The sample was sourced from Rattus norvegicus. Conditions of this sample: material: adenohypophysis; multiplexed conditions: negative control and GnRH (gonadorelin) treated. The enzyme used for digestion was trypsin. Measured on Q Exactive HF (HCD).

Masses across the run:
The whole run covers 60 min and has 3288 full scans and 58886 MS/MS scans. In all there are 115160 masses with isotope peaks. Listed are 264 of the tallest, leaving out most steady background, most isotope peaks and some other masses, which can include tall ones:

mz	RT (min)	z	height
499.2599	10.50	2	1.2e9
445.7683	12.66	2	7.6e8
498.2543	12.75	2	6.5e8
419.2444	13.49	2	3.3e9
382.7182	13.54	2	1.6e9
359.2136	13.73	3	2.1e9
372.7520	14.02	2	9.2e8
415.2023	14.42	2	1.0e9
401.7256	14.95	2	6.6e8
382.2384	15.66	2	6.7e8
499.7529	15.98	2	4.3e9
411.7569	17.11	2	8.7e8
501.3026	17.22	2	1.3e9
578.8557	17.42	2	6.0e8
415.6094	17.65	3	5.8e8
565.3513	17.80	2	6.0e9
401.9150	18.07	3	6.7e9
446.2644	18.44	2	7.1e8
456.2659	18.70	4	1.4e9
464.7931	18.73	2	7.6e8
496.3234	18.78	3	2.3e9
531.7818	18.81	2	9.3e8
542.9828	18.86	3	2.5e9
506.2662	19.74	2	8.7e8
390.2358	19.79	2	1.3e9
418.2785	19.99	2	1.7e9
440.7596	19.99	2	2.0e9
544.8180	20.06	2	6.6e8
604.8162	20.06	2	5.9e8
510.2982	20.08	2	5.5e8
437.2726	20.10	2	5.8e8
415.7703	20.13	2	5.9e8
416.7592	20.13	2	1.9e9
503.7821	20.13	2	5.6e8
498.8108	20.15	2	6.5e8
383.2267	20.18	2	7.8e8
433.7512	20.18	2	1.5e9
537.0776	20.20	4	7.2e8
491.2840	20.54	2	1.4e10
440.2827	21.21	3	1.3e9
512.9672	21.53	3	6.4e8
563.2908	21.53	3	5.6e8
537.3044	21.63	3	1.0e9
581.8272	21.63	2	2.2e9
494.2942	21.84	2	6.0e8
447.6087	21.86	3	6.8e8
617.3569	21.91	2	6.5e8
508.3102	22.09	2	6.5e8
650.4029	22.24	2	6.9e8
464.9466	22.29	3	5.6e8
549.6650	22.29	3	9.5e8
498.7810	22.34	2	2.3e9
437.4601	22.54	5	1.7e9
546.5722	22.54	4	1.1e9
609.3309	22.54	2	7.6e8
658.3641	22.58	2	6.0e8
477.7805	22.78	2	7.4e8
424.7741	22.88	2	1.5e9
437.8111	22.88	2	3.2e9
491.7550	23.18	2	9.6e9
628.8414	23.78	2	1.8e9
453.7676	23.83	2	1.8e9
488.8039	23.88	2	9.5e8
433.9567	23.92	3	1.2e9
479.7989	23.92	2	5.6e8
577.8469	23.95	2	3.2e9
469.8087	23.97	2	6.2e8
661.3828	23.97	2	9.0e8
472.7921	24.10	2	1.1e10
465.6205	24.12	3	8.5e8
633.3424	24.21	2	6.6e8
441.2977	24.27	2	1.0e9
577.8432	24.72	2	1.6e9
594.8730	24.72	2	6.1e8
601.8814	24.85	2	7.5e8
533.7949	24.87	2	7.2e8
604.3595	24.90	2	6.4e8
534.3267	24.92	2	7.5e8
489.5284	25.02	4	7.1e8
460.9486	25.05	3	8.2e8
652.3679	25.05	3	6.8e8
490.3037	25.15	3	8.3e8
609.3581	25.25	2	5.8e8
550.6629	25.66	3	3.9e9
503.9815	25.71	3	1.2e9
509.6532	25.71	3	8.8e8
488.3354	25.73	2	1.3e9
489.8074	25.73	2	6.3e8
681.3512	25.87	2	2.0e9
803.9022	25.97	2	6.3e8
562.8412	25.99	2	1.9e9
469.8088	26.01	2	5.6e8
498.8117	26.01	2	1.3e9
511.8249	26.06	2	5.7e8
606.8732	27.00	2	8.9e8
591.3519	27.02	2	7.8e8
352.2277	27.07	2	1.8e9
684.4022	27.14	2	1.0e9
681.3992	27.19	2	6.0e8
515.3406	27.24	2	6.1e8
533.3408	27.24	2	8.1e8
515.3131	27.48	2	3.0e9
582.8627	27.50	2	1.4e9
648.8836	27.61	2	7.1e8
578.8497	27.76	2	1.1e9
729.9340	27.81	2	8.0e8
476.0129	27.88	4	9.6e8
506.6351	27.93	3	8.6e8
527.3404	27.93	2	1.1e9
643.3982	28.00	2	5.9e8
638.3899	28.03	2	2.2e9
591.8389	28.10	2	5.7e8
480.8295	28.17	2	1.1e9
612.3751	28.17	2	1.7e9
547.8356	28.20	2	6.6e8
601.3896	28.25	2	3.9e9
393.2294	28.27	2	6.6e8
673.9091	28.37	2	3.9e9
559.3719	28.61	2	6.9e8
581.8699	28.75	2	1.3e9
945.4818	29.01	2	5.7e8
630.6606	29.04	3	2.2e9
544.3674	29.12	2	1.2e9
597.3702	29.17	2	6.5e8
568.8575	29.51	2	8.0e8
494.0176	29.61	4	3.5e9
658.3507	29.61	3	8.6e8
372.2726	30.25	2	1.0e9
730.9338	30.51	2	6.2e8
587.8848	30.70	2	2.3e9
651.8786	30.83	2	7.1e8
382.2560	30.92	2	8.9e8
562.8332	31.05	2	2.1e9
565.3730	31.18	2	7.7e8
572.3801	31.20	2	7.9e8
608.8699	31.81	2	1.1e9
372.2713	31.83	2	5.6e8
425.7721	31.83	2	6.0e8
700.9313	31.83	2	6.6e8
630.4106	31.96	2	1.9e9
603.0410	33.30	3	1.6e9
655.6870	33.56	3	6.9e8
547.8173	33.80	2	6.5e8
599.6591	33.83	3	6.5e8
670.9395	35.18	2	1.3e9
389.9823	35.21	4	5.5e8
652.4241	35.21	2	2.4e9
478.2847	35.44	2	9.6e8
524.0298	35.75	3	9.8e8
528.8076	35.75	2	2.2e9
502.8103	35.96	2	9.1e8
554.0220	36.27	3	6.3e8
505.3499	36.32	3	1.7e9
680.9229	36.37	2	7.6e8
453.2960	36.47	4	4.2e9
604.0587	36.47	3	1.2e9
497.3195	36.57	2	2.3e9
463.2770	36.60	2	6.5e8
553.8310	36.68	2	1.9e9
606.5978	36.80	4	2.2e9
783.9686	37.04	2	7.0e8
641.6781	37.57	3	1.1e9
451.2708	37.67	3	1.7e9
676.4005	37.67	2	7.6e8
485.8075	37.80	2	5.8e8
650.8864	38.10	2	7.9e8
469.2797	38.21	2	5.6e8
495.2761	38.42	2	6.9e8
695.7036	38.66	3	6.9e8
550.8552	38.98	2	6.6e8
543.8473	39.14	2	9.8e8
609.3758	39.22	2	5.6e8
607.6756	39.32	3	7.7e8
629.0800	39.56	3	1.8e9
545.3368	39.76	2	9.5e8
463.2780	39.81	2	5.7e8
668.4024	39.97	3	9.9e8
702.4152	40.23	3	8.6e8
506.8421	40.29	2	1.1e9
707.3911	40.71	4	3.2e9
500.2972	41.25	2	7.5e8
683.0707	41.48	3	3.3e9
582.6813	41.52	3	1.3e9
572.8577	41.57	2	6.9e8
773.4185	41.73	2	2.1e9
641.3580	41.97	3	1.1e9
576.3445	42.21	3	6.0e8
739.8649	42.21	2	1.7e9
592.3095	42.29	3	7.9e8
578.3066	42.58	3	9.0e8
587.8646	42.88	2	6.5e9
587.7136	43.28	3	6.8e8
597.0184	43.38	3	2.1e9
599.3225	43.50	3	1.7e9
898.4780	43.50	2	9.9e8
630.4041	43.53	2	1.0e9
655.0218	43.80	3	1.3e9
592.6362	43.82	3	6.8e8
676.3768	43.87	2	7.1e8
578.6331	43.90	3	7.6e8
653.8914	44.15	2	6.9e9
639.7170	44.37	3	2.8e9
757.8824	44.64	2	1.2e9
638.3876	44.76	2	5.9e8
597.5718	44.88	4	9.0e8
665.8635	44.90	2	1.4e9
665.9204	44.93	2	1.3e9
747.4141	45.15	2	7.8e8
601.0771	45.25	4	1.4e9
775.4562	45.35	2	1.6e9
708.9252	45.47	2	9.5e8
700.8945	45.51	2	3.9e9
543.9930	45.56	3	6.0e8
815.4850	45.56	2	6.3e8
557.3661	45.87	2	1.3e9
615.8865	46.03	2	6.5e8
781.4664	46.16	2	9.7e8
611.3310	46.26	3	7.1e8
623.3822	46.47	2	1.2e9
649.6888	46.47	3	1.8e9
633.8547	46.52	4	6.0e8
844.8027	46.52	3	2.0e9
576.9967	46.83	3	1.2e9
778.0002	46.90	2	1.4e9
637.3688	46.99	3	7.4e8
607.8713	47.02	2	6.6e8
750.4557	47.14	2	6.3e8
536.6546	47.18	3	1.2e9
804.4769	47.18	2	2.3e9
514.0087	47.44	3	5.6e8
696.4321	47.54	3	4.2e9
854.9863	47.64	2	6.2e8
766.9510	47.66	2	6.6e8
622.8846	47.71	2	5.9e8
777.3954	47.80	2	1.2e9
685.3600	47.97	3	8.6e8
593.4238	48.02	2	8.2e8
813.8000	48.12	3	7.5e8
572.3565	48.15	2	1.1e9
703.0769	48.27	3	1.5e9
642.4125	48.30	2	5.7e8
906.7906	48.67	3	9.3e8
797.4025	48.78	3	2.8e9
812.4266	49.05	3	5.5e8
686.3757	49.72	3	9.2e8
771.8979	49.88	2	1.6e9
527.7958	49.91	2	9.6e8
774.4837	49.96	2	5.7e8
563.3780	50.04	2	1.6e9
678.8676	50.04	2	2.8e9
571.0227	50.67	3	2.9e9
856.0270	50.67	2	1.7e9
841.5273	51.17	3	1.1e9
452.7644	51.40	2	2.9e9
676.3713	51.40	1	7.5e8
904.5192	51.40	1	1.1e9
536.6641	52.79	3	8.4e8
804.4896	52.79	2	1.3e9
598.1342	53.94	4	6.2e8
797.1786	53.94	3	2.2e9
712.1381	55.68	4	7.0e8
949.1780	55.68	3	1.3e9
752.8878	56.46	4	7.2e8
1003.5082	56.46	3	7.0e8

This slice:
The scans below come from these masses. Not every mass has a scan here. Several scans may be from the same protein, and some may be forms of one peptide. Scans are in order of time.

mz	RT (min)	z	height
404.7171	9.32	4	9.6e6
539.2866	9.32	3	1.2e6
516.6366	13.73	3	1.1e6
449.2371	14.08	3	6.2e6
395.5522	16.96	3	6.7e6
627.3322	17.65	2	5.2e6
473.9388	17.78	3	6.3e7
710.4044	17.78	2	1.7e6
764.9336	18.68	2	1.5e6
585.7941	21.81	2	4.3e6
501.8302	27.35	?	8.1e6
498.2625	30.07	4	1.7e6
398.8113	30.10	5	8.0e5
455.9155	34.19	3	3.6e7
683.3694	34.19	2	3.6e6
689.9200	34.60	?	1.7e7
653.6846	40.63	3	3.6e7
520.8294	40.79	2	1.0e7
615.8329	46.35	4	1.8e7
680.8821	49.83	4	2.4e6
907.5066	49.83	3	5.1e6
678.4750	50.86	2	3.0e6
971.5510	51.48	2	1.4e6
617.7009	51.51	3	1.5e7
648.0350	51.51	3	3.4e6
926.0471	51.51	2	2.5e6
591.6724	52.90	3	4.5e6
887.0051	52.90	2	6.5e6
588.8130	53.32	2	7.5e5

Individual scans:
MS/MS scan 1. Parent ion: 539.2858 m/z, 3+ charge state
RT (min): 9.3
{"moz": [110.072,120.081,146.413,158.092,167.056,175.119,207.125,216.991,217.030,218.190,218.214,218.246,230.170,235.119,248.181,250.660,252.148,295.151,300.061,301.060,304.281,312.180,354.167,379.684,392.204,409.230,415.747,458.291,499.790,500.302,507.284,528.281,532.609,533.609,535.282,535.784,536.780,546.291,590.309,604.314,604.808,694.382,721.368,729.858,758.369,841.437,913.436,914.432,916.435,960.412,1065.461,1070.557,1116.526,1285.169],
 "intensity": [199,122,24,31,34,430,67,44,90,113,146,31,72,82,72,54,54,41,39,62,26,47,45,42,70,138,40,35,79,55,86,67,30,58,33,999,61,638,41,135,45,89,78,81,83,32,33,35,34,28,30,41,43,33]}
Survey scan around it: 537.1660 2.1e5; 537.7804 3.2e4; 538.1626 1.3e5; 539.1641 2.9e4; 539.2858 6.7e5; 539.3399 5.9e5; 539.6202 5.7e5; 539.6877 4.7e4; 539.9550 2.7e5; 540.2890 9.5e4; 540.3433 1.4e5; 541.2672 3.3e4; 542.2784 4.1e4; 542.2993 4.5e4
Likeliest peptide: [TMT6plex]-GGRPGGFPDHPHR (high, 99%)
Annotation:
ion	m/z
immonium H	110.072
immonium F	120.081
y1-17	158.092
y1	175.119
int(HP-28)	207.125
tag ion	230.170
int(HP)	235.119
b3(2+)	250.660
y2-17	295.151
y2	312.180
y6(2+)	379.684
y3-17	392.204
y3	409.230
y4-18	528.281
precursor-17(3+)	533.609
b9(2+)	535.784
y4	546.291
b10(2+)	604.314
b6-17	694.382
b12(2+)	721.368
y6	758.369
b9	1070.557
y10	1116.526

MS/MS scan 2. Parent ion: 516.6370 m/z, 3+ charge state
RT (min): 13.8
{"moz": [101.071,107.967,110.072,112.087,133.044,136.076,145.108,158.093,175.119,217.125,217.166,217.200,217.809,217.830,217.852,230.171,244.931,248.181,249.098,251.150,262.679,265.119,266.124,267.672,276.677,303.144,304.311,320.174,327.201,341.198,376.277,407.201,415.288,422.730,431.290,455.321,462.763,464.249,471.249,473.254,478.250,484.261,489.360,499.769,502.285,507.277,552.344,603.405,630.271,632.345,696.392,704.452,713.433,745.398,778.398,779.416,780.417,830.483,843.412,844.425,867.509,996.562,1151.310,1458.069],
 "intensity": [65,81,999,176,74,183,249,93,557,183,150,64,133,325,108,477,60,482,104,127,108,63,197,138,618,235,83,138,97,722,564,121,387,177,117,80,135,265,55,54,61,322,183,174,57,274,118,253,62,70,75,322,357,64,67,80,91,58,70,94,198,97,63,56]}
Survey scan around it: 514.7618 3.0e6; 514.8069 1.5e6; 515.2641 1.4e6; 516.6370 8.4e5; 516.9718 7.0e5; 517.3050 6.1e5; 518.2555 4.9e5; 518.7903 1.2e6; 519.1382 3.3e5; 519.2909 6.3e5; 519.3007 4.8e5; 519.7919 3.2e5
Likeliest peptide: [TMT6plex]-KGHEYTNIK[TMT6plex] (low, 55%) or K[TMT6plex]GHEYTNIK[TMT6plex] (low, 40%)
These differ only in where the modification sits.
Annotation, taking the likeliest candidate:
ion	m/z
immonium H	110.072
immonium Y	136.076
tag ion	230.171
int(YT)	265.119
b3-18(2+)	267.672
b3(2+)	276.677
b4(2+)	341.198
y1	376.277
b2	415.288
b5(2+)	422.730
b6-18(2+)	464.249
b6(2+)	473.254
y2	489.360
b3	552.344
y3	603.405
y4	704.452
y5	867.509
y6	996.562

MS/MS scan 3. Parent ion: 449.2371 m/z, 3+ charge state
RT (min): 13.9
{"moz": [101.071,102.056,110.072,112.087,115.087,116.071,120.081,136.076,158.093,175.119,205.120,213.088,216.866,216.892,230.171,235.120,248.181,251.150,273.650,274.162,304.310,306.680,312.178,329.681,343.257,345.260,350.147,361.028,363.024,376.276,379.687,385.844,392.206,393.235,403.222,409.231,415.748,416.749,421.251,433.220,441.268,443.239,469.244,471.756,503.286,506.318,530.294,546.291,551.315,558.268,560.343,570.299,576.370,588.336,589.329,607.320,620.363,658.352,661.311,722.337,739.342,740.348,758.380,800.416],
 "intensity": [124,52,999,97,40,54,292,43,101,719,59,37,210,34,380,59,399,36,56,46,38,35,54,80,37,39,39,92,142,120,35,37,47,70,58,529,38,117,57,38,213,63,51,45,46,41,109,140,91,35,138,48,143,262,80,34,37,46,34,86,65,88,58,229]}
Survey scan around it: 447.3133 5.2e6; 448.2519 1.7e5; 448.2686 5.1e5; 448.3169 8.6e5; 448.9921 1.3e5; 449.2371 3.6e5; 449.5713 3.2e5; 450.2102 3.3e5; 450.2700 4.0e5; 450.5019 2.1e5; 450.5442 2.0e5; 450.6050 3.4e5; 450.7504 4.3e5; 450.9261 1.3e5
Relative to scan 1, this peptide measures about 270.15 Da lighter. Recurring here: scan 1's y1, y2, y3, y4, y6 and y6(2+). Moved by the same mass, divided by the ion's charge: scan 1's b9 to 800.416 (b6 here), b10(2+) to 469.244 (b7(2+) here).
Likeliest peptide: [TMT6plex]-PGGFPDHPHR (high, 99%)
Annotation:
ion	m/z
immonium H	110.072
immonium R-17	112.087
immonium F	120.081
y1-17	158.093
y1	175.119
y3(2+)	205.120
int(PD)	213.088
tag ion	230.171
int(HP)	235.120
y4(2+)	273.650
y2	312.178
int(PDH)	350.147
y6(2+)	379.687
y3-17	392.206
y3	409.231
b3	441.268
precursor-18(3+)	443.239
b7(2+)	469.244
y4	546.291
a4	560.343
b4	588.336
y5	661.311
y6	758.380
b6	800.416

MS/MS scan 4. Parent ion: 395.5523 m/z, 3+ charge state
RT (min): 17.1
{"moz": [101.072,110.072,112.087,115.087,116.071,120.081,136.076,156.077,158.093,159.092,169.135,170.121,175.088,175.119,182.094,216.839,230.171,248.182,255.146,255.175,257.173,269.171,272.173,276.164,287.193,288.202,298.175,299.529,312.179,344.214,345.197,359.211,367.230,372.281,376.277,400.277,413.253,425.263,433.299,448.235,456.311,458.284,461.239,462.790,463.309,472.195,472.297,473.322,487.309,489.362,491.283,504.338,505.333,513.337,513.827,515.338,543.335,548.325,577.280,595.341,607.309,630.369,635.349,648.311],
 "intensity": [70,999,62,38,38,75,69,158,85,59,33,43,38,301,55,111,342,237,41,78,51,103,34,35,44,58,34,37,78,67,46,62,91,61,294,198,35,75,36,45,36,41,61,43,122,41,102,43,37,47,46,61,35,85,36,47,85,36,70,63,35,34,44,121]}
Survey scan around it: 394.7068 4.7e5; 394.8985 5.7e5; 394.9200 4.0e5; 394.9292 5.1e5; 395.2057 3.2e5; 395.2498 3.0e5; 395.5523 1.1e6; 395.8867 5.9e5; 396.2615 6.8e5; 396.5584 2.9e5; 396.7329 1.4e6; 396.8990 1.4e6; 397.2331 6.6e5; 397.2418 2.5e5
Likeliest peptide: [TMT6plex]-GLHAEC[Carbamidomethyl]LR (high, 99%)
Annotation:
ion	m/z
immonium H	110.072
immonium R-17	112.087
y1-17	158.093
y1	175.119
tag ion	230.171
b3(2+)	269.171
b1	287.193
y2	288.202
a2	372.281
b2	400.277
y3	448.235
y4	577.280
y5	648.311

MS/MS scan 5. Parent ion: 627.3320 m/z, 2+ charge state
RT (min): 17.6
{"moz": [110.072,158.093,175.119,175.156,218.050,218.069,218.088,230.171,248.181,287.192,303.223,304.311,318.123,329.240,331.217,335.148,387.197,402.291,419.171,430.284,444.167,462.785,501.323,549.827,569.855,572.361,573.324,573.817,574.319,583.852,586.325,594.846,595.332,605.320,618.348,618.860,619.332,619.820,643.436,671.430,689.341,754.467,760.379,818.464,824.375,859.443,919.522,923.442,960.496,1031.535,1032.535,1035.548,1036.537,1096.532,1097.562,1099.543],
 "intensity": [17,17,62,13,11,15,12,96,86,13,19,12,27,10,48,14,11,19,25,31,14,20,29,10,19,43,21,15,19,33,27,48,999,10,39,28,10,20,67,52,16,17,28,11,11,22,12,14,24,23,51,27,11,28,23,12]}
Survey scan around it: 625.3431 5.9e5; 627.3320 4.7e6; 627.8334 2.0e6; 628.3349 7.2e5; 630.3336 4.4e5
Likeliest peptide: [TMT6plex]-TVAAVM[Oxidation]TC[Carbamidomethyl]R (high, 99%)
Annotation:
ion	m/z
y1-17	158.093
y1	175.119
tag ion	230.171
a1	303.223
y2-17	318.123
b1	331.217
y2	335.148
a2	402.291
y3-17	419.171
b2	430.284
b3	501.323
b4	572.361
precursor-64(2+)	595.332
a5	643.436
b5	671.430
y6-64	689.341
b6-64	754.467
y7-64	760.379
b6	818.464
y7	824.375
y8-64	859.443
b7	919.522
y8	923.442

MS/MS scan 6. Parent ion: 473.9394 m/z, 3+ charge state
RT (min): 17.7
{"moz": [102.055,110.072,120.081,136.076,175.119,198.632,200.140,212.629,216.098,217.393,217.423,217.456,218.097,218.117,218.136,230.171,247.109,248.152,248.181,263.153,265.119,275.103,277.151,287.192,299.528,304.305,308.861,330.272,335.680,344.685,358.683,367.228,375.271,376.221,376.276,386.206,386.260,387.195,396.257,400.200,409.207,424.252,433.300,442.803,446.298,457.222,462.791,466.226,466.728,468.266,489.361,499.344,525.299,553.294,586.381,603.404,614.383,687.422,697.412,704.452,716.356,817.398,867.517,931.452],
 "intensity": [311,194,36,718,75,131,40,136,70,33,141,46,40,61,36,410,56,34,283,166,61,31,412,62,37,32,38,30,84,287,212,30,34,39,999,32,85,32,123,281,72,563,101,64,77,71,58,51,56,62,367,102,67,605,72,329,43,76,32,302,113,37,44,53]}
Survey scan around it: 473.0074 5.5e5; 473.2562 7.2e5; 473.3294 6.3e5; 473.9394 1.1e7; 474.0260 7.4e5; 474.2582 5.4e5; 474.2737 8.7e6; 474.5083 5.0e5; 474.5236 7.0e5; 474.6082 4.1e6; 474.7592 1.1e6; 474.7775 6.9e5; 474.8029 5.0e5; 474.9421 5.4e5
Likeliest peptide: [TMT6plex]-GHEYTNIK[TMT6plex] (high, 99%)
Annotation:
ion	m/z
immonium E	102.055
immonium H	110.072
immonium Y	136.076
b2(2+)	212.629
int(TN)	216.098
tag ion	230.171
int(YT-18)	247.109
int(YT)	265.119
b3(2+)	277.151
b1	287.192
b4(2+)	358.683
y1	376.276
a2	396.257
b5-18(2+)	400.200
b5(2+)	409.207
b2	424.252
b6-18(2+)	457.222
b6(2+)	466.226
b6(2+) M+1	466.728
precursor-17(3+)	468.266
y2	489.361
a3	525.299
b3	553.294
y3-17	586.381
y3	603.404
y4-17	687.422
y4	704.452
b4	716.356
b5	817.398
y5	867.517
b6	931.452

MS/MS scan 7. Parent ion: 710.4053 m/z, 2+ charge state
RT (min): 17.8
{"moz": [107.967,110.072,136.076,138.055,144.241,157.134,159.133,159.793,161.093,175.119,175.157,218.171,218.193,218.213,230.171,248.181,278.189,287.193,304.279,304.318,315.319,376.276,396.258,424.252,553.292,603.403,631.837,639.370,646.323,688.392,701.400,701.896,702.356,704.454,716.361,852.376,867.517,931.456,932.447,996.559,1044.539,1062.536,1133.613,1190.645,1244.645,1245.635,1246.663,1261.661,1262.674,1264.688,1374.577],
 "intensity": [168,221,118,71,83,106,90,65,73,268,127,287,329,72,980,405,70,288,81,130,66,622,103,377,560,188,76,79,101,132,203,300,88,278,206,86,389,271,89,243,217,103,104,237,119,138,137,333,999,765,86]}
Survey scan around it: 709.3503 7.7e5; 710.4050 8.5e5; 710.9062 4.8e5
The same neutral mass as scan 6, in a different charge state and at about the same time. The peaks in common include scan 6's b2, b3, b4, b6, y1, y3, y4 and y5.
Likeliest peptide: [TMT6plex]-GHEYTNIK[TMT6plex] (high, 99%)
Annotation:
ion	m/z
immonium H	110.072
immonium Y	136.076
tag ion	230.171
b1	287.193
y1	376.276
a2	396.258
b2	424.252
b3	553.292
y3	603.403
precursor-18(2+)	701.400
precursor-17(2+)	701.896
y4	704.454
b4	716.361
y5	867.517
b6	931.456
y6	996.559
b7	1044.539
y7	1133.613

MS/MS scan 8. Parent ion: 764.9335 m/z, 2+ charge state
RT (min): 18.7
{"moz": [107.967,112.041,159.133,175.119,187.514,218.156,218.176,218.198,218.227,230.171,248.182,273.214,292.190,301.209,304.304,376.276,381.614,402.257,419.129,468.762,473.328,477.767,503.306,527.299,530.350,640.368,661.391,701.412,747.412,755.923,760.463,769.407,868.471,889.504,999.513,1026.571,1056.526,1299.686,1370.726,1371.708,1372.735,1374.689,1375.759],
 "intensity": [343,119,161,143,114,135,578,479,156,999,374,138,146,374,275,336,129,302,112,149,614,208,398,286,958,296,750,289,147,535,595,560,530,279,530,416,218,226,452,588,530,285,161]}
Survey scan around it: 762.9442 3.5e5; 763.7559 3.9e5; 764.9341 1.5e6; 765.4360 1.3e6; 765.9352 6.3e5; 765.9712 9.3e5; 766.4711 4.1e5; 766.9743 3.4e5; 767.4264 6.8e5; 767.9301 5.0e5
Likeliest peptide: [TMT6plex]-ATTHEVMGPK[TMT6plex] (high, 99%)
Annotation:
ion	m/z
tag ion	230.171
a1	273.214
b1	301.209
y1	376.276
b2	402.257
y2	473.328
b3	503.306
y3	530.350
b4	640.368
y4	661.391
precursor-18(2+)	755.923
y5	760.463
b5	769.407
b6	868.471
y6	889.504
b7	999.513
y7	1026.571
b8	1056.526

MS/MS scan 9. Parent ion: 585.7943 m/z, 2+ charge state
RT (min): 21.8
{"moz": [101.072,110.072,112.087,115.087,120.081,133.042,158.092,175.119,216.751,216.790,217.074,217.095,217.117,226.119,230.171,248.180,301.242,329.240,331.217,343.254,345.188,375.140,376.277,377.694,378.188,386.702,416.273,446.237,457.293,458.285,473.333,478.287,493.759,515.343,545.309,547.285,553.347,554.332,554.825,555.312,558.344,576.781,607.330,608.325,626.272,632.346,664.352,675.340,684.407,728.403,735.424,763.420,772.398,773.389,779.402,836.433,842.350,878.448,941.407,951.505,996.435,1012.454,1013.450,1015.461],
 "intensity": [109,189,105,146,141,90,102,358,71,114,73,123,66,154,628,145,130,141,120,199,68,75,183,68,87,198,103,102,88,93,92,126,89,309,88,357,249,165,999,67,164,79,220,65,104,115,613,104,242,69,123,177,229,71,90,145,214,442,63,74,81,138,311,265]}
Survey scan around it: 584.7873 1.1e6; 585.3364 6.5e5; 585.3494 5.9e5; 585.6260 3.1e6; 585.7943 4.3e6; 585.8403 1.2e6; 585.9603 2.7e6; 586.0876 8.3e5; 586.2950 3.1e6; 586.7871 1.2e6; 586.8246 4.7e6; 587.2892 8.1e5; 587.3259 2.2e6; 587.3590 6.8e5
Likeliest peptide: [TMT6plex]-VSESFGC[Carbamidomethyl]R (high, 99%)
Annotation:
ion	m/z
immonium R-17	112.087
immonium F	120.081
immonium C(cam)	133.042
y1-17	158.092
y1	175.119
tag ion	230.171
a1	301.242
b1	329.240
y3-17	375.140
b2	416.273
b3	545.309
precursor-18(2+)	576.781
y5	626.272
b4	632.346
b5	779.402
b6	836.433
y7	842.350

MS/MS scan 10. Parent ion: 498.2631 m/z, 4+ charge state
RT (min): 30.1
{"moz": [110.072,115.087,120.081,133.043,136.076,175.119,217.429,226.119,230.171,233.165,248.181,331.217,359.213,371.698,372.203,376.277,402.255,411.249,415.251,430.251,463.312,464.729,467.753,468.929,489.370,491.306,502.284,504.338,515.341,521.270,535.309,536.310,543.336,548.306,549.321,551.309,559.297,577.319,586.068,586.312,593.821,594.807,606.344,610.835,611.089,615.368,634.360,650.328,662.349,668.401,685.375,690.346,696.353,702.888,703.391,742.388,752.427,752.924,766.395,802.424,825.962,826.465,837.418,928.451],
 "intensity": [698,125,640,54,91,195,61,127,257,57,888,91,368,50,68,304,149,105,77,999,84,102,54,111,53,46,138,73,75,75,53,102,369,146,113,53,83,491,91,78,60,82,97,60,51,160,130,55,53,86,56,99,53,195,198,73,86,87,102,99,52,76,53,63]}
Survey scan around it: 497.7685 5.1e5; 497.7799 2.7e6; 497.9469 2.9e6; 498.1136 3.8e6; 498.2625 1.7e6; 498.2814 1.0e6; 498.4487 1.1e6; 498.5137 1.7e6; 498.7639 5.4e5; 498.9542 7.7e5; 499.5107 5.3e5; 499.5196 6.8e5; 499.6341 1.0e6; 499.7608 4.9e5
Likeliest peptide: [TMT6plex]-EAFPQFLADGHHHVR (high, 99%)
Annotation:
ion	m/z
immonium H	110.072
immonium F	120.081
y1	175.119
int(PQ)	226.119
tag ion	230.171
a1	331.217
b1	359.213
y6(2+)	371.698
a2	402.255
y3	411.249
b2	430.251
y8(2+)	464.729
y9(2+)	521.270
y4	548.306
a3	549.321
b3	577.319
y10(2+)	594.807
y11-17(2+)	650.328
y6	742.388
b5	802.424
y8	928.451

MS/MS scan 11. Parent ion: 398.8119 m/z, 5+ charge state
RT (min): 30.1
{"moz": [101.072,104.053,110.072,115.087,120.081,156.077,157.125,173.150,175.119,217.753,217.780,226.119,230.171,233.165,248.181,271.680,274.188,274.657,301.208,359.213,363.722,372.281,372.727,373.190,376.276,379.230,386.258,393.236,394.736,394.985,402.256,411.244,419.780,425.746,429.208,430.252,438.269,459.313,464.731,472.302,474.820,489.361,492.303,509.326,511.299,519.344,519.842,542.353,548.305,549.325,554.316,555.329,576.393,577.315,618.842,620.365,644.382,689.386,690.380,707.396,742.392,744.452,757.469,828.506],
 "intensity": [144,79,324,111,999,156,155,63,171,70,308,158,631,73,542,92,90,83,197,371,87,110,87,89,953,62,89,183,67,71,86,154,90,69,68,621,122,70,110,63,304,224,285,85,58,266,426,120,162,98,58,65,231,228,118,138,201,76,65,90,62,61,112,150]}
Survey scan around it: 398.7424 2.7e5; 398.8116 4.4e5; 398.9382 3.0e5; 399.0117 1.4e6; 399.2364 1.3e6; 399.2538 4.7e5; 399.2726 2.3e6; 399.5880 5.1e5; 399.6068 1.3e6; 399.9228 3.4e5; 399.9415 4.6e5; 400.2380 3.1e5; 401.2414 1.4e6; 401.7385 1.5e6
The same neutral mass as scan 10, at another charge and at about the same time. Recurring here: that scan's b1, b2, b3, y1, y3, y4, y6 and y8(2+).
Likeliest peptide: [TMT6plex]-EAFPQFLADGHHHVR (high, 99%)
Annotation:
ion	m/z
immonium Q	101.072
immonium H	110.072
immonium F	120.081
y1	175.119
tag ion	230.171
y2	274.188
y4(2+)	274.657
b1	359.213
int(FPQ)	373.190
y3-18	393.236
a2	402.256
y3	411.244
y7(2+)	429.208
b2	430.252
y8(2+)	464.731
y4	548.305
a3	549.325
b3	577.315
y6	742.392

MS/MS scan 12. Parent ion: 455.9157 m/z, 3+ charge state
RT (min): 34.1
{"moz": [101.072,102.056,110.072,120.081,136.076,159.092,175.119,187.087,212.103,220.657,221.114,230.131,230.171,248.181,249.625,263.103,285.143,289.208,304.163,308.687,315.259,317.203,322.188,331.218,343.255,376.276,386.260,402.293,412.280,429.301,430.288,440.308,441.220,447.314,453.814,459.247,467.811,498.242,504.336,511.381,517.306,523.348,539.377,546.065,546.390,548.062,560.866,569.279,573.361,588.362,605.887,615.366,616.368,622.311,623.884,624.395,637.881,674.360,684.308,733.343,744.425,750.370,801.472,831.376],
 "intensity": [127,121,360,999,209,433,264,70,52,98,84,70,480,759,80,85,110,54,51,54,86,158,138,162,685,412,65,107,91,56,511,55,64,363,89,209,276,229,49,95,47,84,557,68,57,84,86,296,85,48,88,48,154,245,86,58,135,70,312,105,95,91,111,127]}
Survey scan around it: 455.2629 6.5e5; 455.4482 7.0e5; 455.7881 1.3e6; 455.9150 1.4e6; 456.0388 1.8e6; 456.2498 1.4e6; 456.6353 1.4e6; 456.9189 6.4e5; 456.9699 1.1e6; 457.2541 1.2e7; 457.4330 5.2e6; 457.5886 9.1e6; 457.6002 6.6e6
Likeliest peptide: [TMT6plex]-TVWQYHFR (high, 99%)
Annotation:
ion	m/z
immonium Q	101.072
immonium H	110.072
immonium F	120.081
immonium Y	136.076
immonium W	159.092
y1	175.119
tag ion	230.171
y2	322.188
b1	331.218
a2	402.293
b2-18	412.280
b2	430.288
y3	459.247
b3	616.368
y4	622.311
y5-17	733.343
b4	744.425
y5	750.370

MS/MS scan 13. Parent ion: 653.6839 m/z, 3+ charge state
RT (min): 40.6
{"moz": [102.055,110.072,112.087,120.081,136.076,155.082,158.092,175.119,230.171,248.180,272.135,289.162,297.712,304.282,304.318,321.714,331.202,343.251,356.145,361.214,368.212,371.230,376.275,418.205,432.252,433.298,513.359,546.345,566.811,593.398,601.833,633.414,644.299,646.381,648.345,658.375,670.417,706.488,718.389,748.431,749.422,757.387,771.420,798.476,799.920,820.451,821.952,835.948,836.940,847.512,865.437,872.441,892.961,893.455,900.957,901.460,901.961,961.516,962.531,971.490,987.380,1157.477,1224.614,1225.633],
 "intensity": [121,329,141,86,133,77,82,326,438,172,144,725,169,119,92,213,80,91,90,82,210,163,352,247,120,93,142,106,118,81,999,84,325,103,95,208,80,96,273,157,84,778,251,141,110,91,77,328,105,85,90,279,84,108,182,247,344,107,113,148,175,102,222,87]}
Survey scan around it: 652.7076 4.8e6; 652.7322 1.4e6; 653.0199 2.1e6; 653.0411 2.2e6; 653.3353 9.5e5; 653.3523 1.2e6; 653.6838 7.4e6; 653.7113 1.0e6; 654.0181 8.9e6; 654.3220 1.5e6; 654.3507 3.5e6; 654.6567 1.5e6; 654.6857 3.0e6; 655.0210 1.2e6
Likeliest peptide: [TMT6plex]-MAFRPGVVDLPEENR (high, 99%)
Annotation:
ion	m/z
immonium E	102.055
immonium R-17	112.087
immonium F	120.081
int(PG)	155.082
y1-17	158.092
y1	175.119
tag ion	230.171
y2-17	272.135
y2	289.162
int(PEE)	356.145
b1	361.214
b4(2+)	368.212
y3	418.205
b2	432.252
b9(2+)	601.833
y5	644.299
b10(2+)	658.375
b4-17	718.389
y6	757.387
b12(2+)	771.420
y14(2+)	799.920
b13(2+)	835.948
b14(2+)	892.961
b14(2+) M+1	893.455
y8	971.490
y11	1224.614

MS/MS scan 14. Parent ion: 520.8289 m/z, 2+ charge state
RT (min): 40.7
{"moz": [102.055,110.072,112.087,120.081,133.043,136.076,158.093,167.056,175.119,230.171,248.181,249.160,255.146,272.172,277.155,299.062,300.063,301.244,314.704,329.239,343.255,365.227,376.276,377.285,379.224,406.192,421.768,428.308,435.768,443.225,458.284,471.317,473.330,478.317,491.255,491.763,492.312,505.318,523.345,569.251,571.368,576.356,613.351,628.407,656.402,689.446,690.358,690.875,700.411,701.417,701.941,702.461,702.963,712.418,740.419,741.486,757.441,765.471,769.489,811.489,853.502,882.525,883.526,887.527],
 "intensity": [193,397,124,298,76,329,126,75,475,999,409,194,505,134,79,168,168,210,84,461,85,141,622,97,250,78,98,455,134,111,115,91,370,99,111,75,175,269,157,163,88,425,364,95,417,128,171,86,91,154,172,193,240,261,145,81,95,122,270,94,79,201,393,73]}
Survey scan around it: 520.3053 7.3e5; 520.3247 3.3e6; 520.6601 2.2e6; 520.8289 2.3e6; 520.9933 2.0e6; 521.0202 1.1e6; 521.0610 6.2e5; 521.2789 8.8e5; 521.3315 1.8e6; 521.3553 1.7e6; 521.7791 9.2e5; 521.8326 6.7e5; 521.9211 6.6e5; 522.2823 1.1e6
Likeliest peptide: [TMT6plex]-VVPMLPR (high, 98%)
Annotation:
ion	m/z
immonium R-17	112.087
y1-17	158.093
y1	175.119
tag ion	230.171
y2-17	255.146
y2	272.172
a1	301.244
b1	329.239
b2	428.308
y5	613.351
a4	628.407
b4	656.402
y6	712.418
a5	741.486
b5	769.489

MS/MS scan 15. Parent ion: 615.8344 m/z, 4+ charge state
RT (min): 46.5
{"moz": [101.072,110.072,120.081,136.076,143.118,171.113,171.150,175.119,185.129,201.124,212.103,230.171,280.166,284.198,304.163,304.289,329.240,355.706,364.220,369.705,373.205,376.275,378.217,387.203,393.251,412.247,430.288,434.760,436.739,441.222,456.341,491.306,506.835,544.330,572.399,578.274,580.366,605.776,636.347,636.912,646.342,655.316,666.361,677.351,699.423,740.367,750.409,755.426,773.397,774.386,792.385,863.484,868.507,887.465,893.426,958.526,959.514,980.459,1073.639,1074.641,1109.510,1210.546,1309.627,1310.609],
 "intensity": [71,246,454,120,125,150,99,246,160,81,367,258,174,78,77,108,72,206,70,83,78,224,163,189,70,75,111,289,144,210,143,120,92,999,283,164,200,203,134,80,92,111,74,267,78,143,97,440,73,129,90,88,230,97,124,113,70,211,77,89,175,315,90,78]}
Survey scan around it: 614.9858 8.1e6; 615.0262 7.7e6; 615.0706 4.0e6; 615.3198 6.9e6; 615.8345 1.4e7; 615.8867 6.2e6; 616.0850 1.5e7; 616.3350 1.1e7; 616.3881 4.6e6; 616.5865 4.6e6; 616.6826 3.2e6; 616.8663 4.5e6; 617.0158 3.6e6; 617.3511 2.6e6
Likeliest peptide: [TMT6plex]-SLNPNLLAVVTESTDVHHER (high, 99%)
Annotation:
ion	m/z
immonium H	110.072
int(AV-28)	143.118
int(AV)	171.113
y1	175.119
int(LA)	185.129
int(VT)	201.124
int(NP)	212.103
tag ion	230.171
int(LAV)	284.198
y2	304.163
b2	430.288
y3	441.222
b3	544.330
y4	578.274
y10(2+)	605.776
y11(2+)	655.316
y5	677.351
y13(2+)	740.367
b5	755.426
y6	792.385
b6	868.507
y7	893.426
y8	980.459
y9	1109.510
y10	1210.546
y11	1309.627

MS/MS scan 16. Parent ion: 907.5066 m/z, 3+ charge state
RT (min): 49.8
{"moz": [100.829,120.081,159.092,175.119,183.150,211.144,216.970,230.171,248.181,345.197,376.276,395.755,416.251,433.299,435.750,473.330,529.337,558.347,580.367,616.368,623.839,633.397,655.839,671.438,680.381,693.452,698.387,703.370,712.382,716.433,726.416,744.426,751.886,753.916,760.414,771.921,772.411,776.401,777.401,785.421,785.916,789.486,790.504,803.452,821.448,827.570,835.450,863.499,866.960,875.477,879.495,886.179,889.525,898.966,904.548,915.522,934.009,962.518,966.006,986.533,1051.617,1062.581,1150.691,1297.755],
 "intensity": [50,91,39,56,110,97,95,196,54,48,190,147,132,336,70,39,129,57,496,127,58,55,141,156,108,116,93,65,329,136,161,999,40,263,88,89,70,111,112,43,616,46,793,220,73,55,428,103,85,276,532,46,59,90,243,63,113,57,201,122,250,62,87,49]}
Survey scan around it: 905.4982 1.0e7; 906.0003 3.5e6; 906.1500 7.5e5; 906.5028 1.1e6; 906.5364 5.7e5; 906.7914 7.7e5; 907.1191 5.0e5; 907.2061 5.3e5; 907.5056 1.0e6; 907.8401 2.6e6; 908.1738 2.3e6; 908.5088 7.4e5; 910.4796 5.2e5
Likeliest peptide: [TMT6plex]-DK[TMT6plex]ETGM[Oxidation]SSLFVFNPIFGK[TMT6plex] (high, 99%)
Annotation:
ion	m/z
immonium F	120.081
int(PI-28)	183.150
int(PI)	211.144
tag ion	230.171
b1	345.197
y1	376.276
y5(2+)	395.755
b3(2+)	416.251
y2	433.299
y3	580.367
b8(2+)	655.839
y4	693.452
b9-18(2+)	703.370
b9(2+)	712.382
b10-17(2+)	777.401
b10(2+)	785.916
y5	790.504
b11(2+)	835.450
precursor-64(3+)	886.179
y6	904.548
b4-17	915.522
b13(2+)	966.006
y7	1051.617
y8	1150.691
y9	1297.755

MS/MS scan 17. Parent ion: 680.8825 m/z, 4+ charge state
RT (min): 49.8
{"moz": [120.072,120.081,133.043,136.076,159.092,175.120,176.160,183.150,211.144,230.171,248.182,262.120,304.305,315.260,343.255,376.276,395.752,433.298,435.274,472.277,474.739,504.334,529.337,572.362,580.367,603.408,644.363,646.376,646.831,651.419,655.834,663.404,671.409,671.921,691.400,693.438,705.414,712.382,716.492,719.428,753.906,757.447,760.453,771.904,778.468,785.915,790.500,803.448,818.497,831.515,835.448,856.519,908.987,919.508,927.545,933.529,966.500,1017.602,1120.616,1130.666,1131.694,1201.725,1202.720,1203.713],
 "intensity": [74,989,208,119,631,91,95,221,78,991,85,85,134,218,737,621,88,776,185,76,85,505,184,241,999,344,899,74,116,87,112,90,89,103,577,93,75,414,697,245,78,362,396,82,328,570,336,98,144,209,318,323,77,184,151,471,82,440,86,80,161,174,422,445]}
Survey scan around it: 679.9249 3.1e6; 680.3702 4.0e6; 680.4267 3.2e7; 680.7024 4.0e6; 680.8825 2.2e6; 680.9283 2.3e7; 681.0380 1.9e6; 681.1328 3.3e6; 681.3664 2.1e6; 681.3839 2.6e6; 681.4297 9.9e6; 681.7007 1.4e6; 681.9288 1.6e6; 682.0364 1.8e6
Same neutral mass as scan 16, in a different charge state and at about the same time. Recurring here: that scan's b9(2+), b10(2+), b11(2+), y1, y2, y3, y5 and y5(2+).
Likeliest peptide: [TMT6plex]-DK[TMT6plex]ETGM[Oxidation]SSLFVFNPIFGK[TMT6plex] (high, 99%)
Annotation:
ion	m/z
immonium F	120.081
tag ion	230.171
y1	376.276
y5(2+)	395.752
y2	433.298
y3	580.367
b8-18(2+)	646.831
b8(2+)	655.834
b9(2+)	712.382
b10(2+)	785.915
y5	790.500
b11(2+)	835.448
b12(2+)	908.987
Likely also present: [TMT6plex]-LWDLVAGK[TMT6plex]/2 at m/z 680.43, with y3 504.334, b2 529.337, y4 603.408, b3 644.363, y5 716.492, b4 757.447, y6 831.515, b5 856.519

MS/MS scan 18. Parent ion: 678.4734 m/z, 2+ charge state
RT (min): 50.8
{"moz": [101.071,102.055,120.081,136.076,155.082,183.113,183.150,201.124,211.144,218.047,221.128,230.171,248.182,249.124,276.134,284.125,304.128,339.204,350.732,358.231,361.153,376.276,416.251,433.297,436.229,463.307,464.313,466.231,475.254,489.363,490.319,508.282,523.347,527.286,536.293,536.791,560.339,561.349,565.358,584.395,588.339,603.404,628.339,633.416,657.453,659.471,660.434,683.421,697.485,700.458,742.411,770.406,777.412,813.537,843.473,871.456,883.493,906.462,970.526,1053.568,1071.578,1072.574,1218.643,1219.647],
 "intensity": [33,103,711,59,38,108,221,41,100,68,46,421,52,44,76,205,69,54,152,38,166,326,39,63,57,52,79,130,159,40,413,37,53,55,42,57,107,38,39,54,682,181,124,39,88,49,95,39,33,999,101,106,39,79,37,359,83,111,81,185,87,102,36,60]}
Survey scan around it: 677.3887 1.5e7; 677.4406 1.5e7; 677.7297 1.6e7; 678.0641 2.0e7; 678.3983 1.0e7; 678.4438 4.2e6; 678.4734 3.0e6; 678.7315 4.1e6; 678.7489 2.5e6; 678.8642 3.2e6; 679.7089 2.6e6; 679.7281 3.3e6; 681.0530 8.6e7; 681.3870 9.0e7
Likeliest peptide: [TMT6plex]-QLLIGLLK[TMT6plex] (fairly high, 90%)
Annotation:
ion	m/z
immonium Q	101.071
tag ion	230.171
b1	358.231
y1	376.276
y2	489.363
b3	584.395
y4	659.471
b4	697.485

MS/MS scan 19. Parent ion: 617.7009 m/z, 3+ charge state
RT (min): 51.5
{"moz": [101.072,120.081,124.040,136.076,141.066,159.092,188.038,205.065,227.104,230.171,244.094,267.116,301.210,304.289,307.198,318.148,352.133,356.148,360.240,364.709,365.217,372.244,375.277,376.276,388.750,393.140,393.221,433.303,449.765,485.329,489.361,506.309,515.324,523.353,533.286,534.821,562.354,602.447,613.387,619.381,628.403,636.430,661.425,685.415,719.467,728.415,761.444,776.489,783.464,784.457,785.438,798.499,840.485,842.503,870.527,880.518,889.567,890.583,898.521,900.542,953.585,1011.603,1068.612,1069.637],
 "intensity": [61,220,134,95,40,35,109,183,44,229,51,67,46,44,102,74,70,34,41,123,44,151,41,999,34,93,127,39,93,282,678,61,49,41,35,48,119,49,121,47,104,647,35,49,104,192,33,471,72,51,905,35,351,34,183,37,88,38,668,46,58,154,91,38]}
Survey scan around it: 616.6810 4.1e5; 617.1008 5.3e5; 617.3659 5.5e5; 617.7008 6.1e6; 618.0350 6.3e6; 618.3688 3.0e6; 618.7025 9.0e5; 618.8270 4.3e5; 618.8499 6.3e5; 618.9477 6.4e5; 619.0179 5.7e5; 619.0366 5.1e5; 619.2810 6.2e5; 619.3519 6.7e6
Likeliest peptide: [TMT6plex]-AAIQDGLLGM[Oxidation]FLK[TMT6plex] (high, 99%)
Annotation:
ion	m/z
immonium Q	101.072
immonium F	120.081
int(GM[Oxidation])	205.065
tag ion	230.171
int(QD)	244.094
b1	301.210
int(LGM[Oxidation])	318.148
int(GM[Oxidation]F)	352.133
b2	372.244
y1	376.276
b3	485.329
y2	489.361
b4	613.387
y3	636.430
y4-64	719.467
b5	728.415
y5-64	776.489
y4	783.464
b6	785.438
y5	840.485
a7	870.527
b7-18	880.518
y6-64	889.567
b7	898.521
b8	1011.603

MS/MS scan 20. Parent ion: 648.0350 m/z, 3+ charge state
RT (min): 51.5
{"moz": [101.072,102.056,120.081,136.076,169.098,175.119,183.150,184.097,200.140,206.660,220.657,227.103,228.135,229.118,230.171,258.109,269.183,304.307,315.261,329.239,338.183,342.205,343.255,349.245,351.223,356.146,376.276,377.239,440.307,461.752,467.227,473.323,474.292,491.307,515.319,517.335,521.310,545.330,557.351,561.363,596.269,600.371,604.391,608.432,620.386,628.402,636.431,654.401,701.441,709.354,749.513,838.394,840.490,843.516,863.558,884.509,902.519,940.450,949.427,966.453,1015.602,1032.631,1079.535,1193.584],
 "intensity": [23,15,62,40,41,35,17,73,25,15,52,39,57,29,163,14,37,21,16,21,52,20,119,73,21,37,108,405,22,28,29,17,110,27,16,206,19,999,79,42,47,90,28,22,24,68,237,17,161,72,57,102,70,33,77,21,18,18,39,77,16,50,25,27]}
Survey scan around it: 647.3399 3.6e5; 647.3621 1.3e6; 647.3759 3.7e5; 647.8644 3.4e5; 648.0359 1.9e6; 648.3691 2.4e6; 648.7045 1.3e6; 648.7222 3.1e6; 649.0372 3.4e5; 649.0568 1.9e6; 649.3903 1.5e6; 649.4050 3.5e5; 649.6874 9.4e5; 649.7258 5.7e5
Likeliest peptide: [TMT6plex]-LPPVLNLQELEEYR (high, 99%)
Annotation:
ion	m/z
immonium Q	101.072
immonium E	102.056
immonium Y	136.076
y1	175.119
tag ion	230.171
a1	315.261
y2	338.183
b1	343.255
b2	440.307
y3	467.227
int(PPVLN)	521.310
y4	596.269
a4	608.432
b4	636.431
y5	709.354
b5	749.513
y6	838.394
b6	863.558
y7-17	949.427
y7	966.453
y8	1079.535
y9	1193.584

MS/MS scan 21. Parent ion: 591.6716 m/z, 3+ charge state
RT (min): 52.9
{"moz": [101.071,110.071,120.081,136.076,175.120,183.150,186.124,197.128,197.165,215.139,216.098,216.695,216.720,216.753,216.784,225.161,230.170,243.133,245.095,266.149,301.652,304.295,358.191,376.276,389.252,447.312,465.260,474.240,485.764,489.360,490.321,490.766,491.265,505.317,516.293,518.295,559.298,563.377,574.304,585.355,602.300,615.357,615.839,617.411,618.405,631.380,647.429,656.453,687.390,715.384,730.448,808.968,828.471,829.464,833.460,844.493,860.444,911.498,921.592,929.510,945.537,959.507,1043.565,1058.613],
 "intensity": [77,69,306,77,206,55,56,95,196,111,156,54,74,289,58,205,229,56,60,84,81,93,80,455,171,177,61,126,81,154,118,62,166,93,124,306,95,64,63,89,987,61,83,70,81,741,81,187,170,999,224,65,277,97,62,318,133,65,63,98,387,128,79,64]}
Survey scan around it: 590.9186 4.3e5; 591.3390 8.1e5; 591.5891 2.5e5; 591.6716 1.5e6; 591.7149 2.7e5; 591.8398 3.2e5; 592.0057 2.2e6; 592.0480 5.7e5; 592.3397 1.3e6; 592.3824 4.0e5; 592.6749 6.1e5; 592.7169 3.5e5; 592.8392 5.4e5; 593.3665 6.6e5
Likeliest peptide: [TMT6plex]-DEQLLTNVLETLR (high, 99%)
Annotation:
ion	m/z
immonium Q	101.071
y1	175.120
y3-18(2+)	186.124
int(LT-18)	197.128
int(LT)	215.139
int(TN)	216.098
tag ion	230.170
int(LE)	243.133
y3	389.252
b2	474.240
y4	518.295
a3	574.304
b3	602.300
y5	631.380
a4	687.390
b4	715.384
y6	730.448
b5	828.471
y7	844.493
b6-18	911.498
b6	929.510
y8	945.537
b7	1043.565
y9	1058.613

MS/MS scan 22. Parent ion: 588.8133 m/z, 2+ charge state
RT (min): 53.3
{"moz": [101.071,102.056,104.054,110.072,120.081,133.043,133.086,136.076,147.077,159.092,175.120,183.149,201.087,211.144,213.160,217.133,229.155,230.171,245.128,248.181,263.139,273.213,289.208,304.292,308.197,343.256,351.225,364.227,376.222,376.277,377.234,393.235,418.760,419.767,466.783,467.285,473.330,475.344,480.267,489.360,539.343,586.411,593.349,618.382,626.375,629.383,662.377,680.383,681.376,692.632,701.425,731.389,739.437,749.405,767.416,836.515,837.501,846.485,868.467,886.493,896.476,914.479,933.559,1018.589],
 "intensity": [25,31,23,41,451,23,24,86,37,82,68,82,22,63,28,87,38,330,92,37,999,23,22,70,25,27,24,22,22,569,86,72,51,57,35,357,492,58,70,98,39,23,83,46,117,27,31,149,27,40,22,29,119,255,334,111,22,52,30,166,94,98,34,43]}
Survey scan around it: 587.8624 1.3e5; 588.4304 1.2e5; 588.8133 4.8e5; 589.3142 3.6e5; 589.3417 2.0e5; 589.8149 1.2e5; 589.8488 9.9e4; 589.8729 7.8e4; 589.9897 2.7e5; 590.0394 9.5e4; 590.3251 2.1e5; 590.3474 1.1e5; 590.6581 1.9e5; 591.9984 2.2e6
Likeliest peptide: [TMT6plex]-YSLSSFPF (high, 99%)
Annotation:
ion	m/z
immonium F	120.081
immonium Y	136.076
tag ion	230.171
y2-18	245.128
y2	263.139
b1	393.235
b2	480.267
b3	593.349
b4-18	662.377
b4	680.383
b5-18	749.405
b5	767.416
a6	886.493
b6-18	896.476
b6	914.479

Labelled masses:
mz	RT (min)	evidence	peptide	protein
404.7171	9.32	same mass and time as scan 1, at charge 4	[TMT6plex]-GGRPGGFPDHPHR	Pir
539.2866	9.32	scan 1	[TMT6plex]-GGRPGGFPDHPHR	Pir
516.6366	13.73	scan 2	[TMT6plex]-KGHEYTNIK[TMT6plex] (site uncertain)	Ptpn11
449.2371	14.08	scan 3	[TMT6plex]-PGGFPDHPHR	Pir
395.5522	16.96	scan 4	[TMT6plex]-GLHAEC[Carbamidomethyl]LR	Atm
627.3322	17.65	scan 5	[TMT6plex]-TVAAVM[Oxidation]TC[Carbamidomethyl]R	Emc1
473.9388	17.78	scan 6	[TMT6plex]-GHEYTNIK[TMT6plex]	Ptpn11
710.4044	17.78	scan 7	[TMT6plex]-GHEYTNIK[TMT6plex]	Ptpn11
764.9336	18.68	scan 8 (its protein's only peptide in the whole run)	[TMT6plex]-ATTHEVMGPK[TMT6plex]	Snap91 (rests on one peptide)
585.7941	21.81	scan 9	[TMT6plex]-VSESFGC[Carbamidomethyl]R	Atm
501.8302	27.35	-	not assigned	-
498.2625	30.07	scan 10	[TMT6plex]-EAFPQFLADGHHHVR	Atm
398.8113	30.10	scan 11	[TMT6plex]-EAFPQFLADGHHHVR	Atm
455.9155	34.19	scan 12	[TMT6plex]-TVWQYHFR	Ptpn11
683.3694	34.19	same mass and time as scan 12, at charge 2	[TMT6plex]-TVWQYHFR	Ptpn11
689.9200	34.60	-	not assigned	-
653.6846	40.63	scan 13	[TMT6plex]-MAFRPGVVDLPEENR	Rad21
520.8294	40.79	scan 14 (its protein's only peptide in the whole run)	[TMT6plex]-VVPMLPR	Dis3l2 (rests on one peptide)
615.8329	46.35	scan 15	[TMT6plex]-SLNPNLLAVVTESTDVHHER	Emc1
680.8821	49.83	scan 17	[TMT6plex]-DK[TMT6plex]ETGM[Oxidation]SSLFVFNPIFGK[TMT6plex]	Emc1
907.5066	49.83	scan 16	[TMT6plex]-DK[TMT6plex]ETGM[Oxidation]SSLFVFNPIFGK[TMT6plex]	Emc1
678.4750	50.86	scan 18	[TMT6plex]-QLLIGLLK[TMT6plex]	Vps50
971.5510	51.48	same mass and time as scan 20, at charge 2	[TMT6plex]-LPPVLNLQELEEYR	Vps50
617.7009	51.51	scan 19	[TMT6plex]-AAIQDGLLGM[Oxidation]FLK[TMT6plex]	Emc1
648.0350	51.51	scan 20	[TMT6plex]-LPPVLNLQELEEYR	Vps50
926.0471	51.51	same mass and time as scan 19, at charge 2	[TMT6plex]-AAIQDGLLGM[Oxidation]FLK[TMT6plex]	Emc1
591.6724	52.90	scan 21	[TMT6plex]-DEQLLTNVLETLR	Cpsf2
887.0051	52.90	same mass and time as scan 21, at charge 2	[TMT6plex]-DEQLLTNVLETLR	Cpsf2
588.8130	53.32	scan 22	[TMT6plex]-YSLSSFPF	Atm

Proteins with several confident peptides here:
- Scans 1 and 3: 2 peptides of Pirin (Pir, Q5M827). These scans cover residues 47-59 of its 291 residues.
- Scans 2, 6, 7 and 12: 3 peptides of Tyrosine-protein phosphatase non-receptor type 11 (Ptpn11, P41499). These scans cover residues 414-421 and 538-546 of its 593 residues.
- Scans 4, 9, 10, 11 and 22: 4 peptides of Serine-protein kinase ATM (Atm, A0ABK0LQX5). These scans cover residues 1079-1093, 1205-1212, 1237-1244 and 2373-2380 of its 3096 residues.
- Scans 5, 15, 16, 17 and 19: 4 peptides of ER membrane protein complex subunit 1 (Emc1, A0A8I5ZYA8). These scans cover residues 331-339, 477-489, 596-613 and 738-757 of its 996 residues.
- Scans 18 and 20: 2 peptides of Syndetin (Vps50, F1LSG8). These scans cover residues 77-90 and 165-172 of its 964 residues.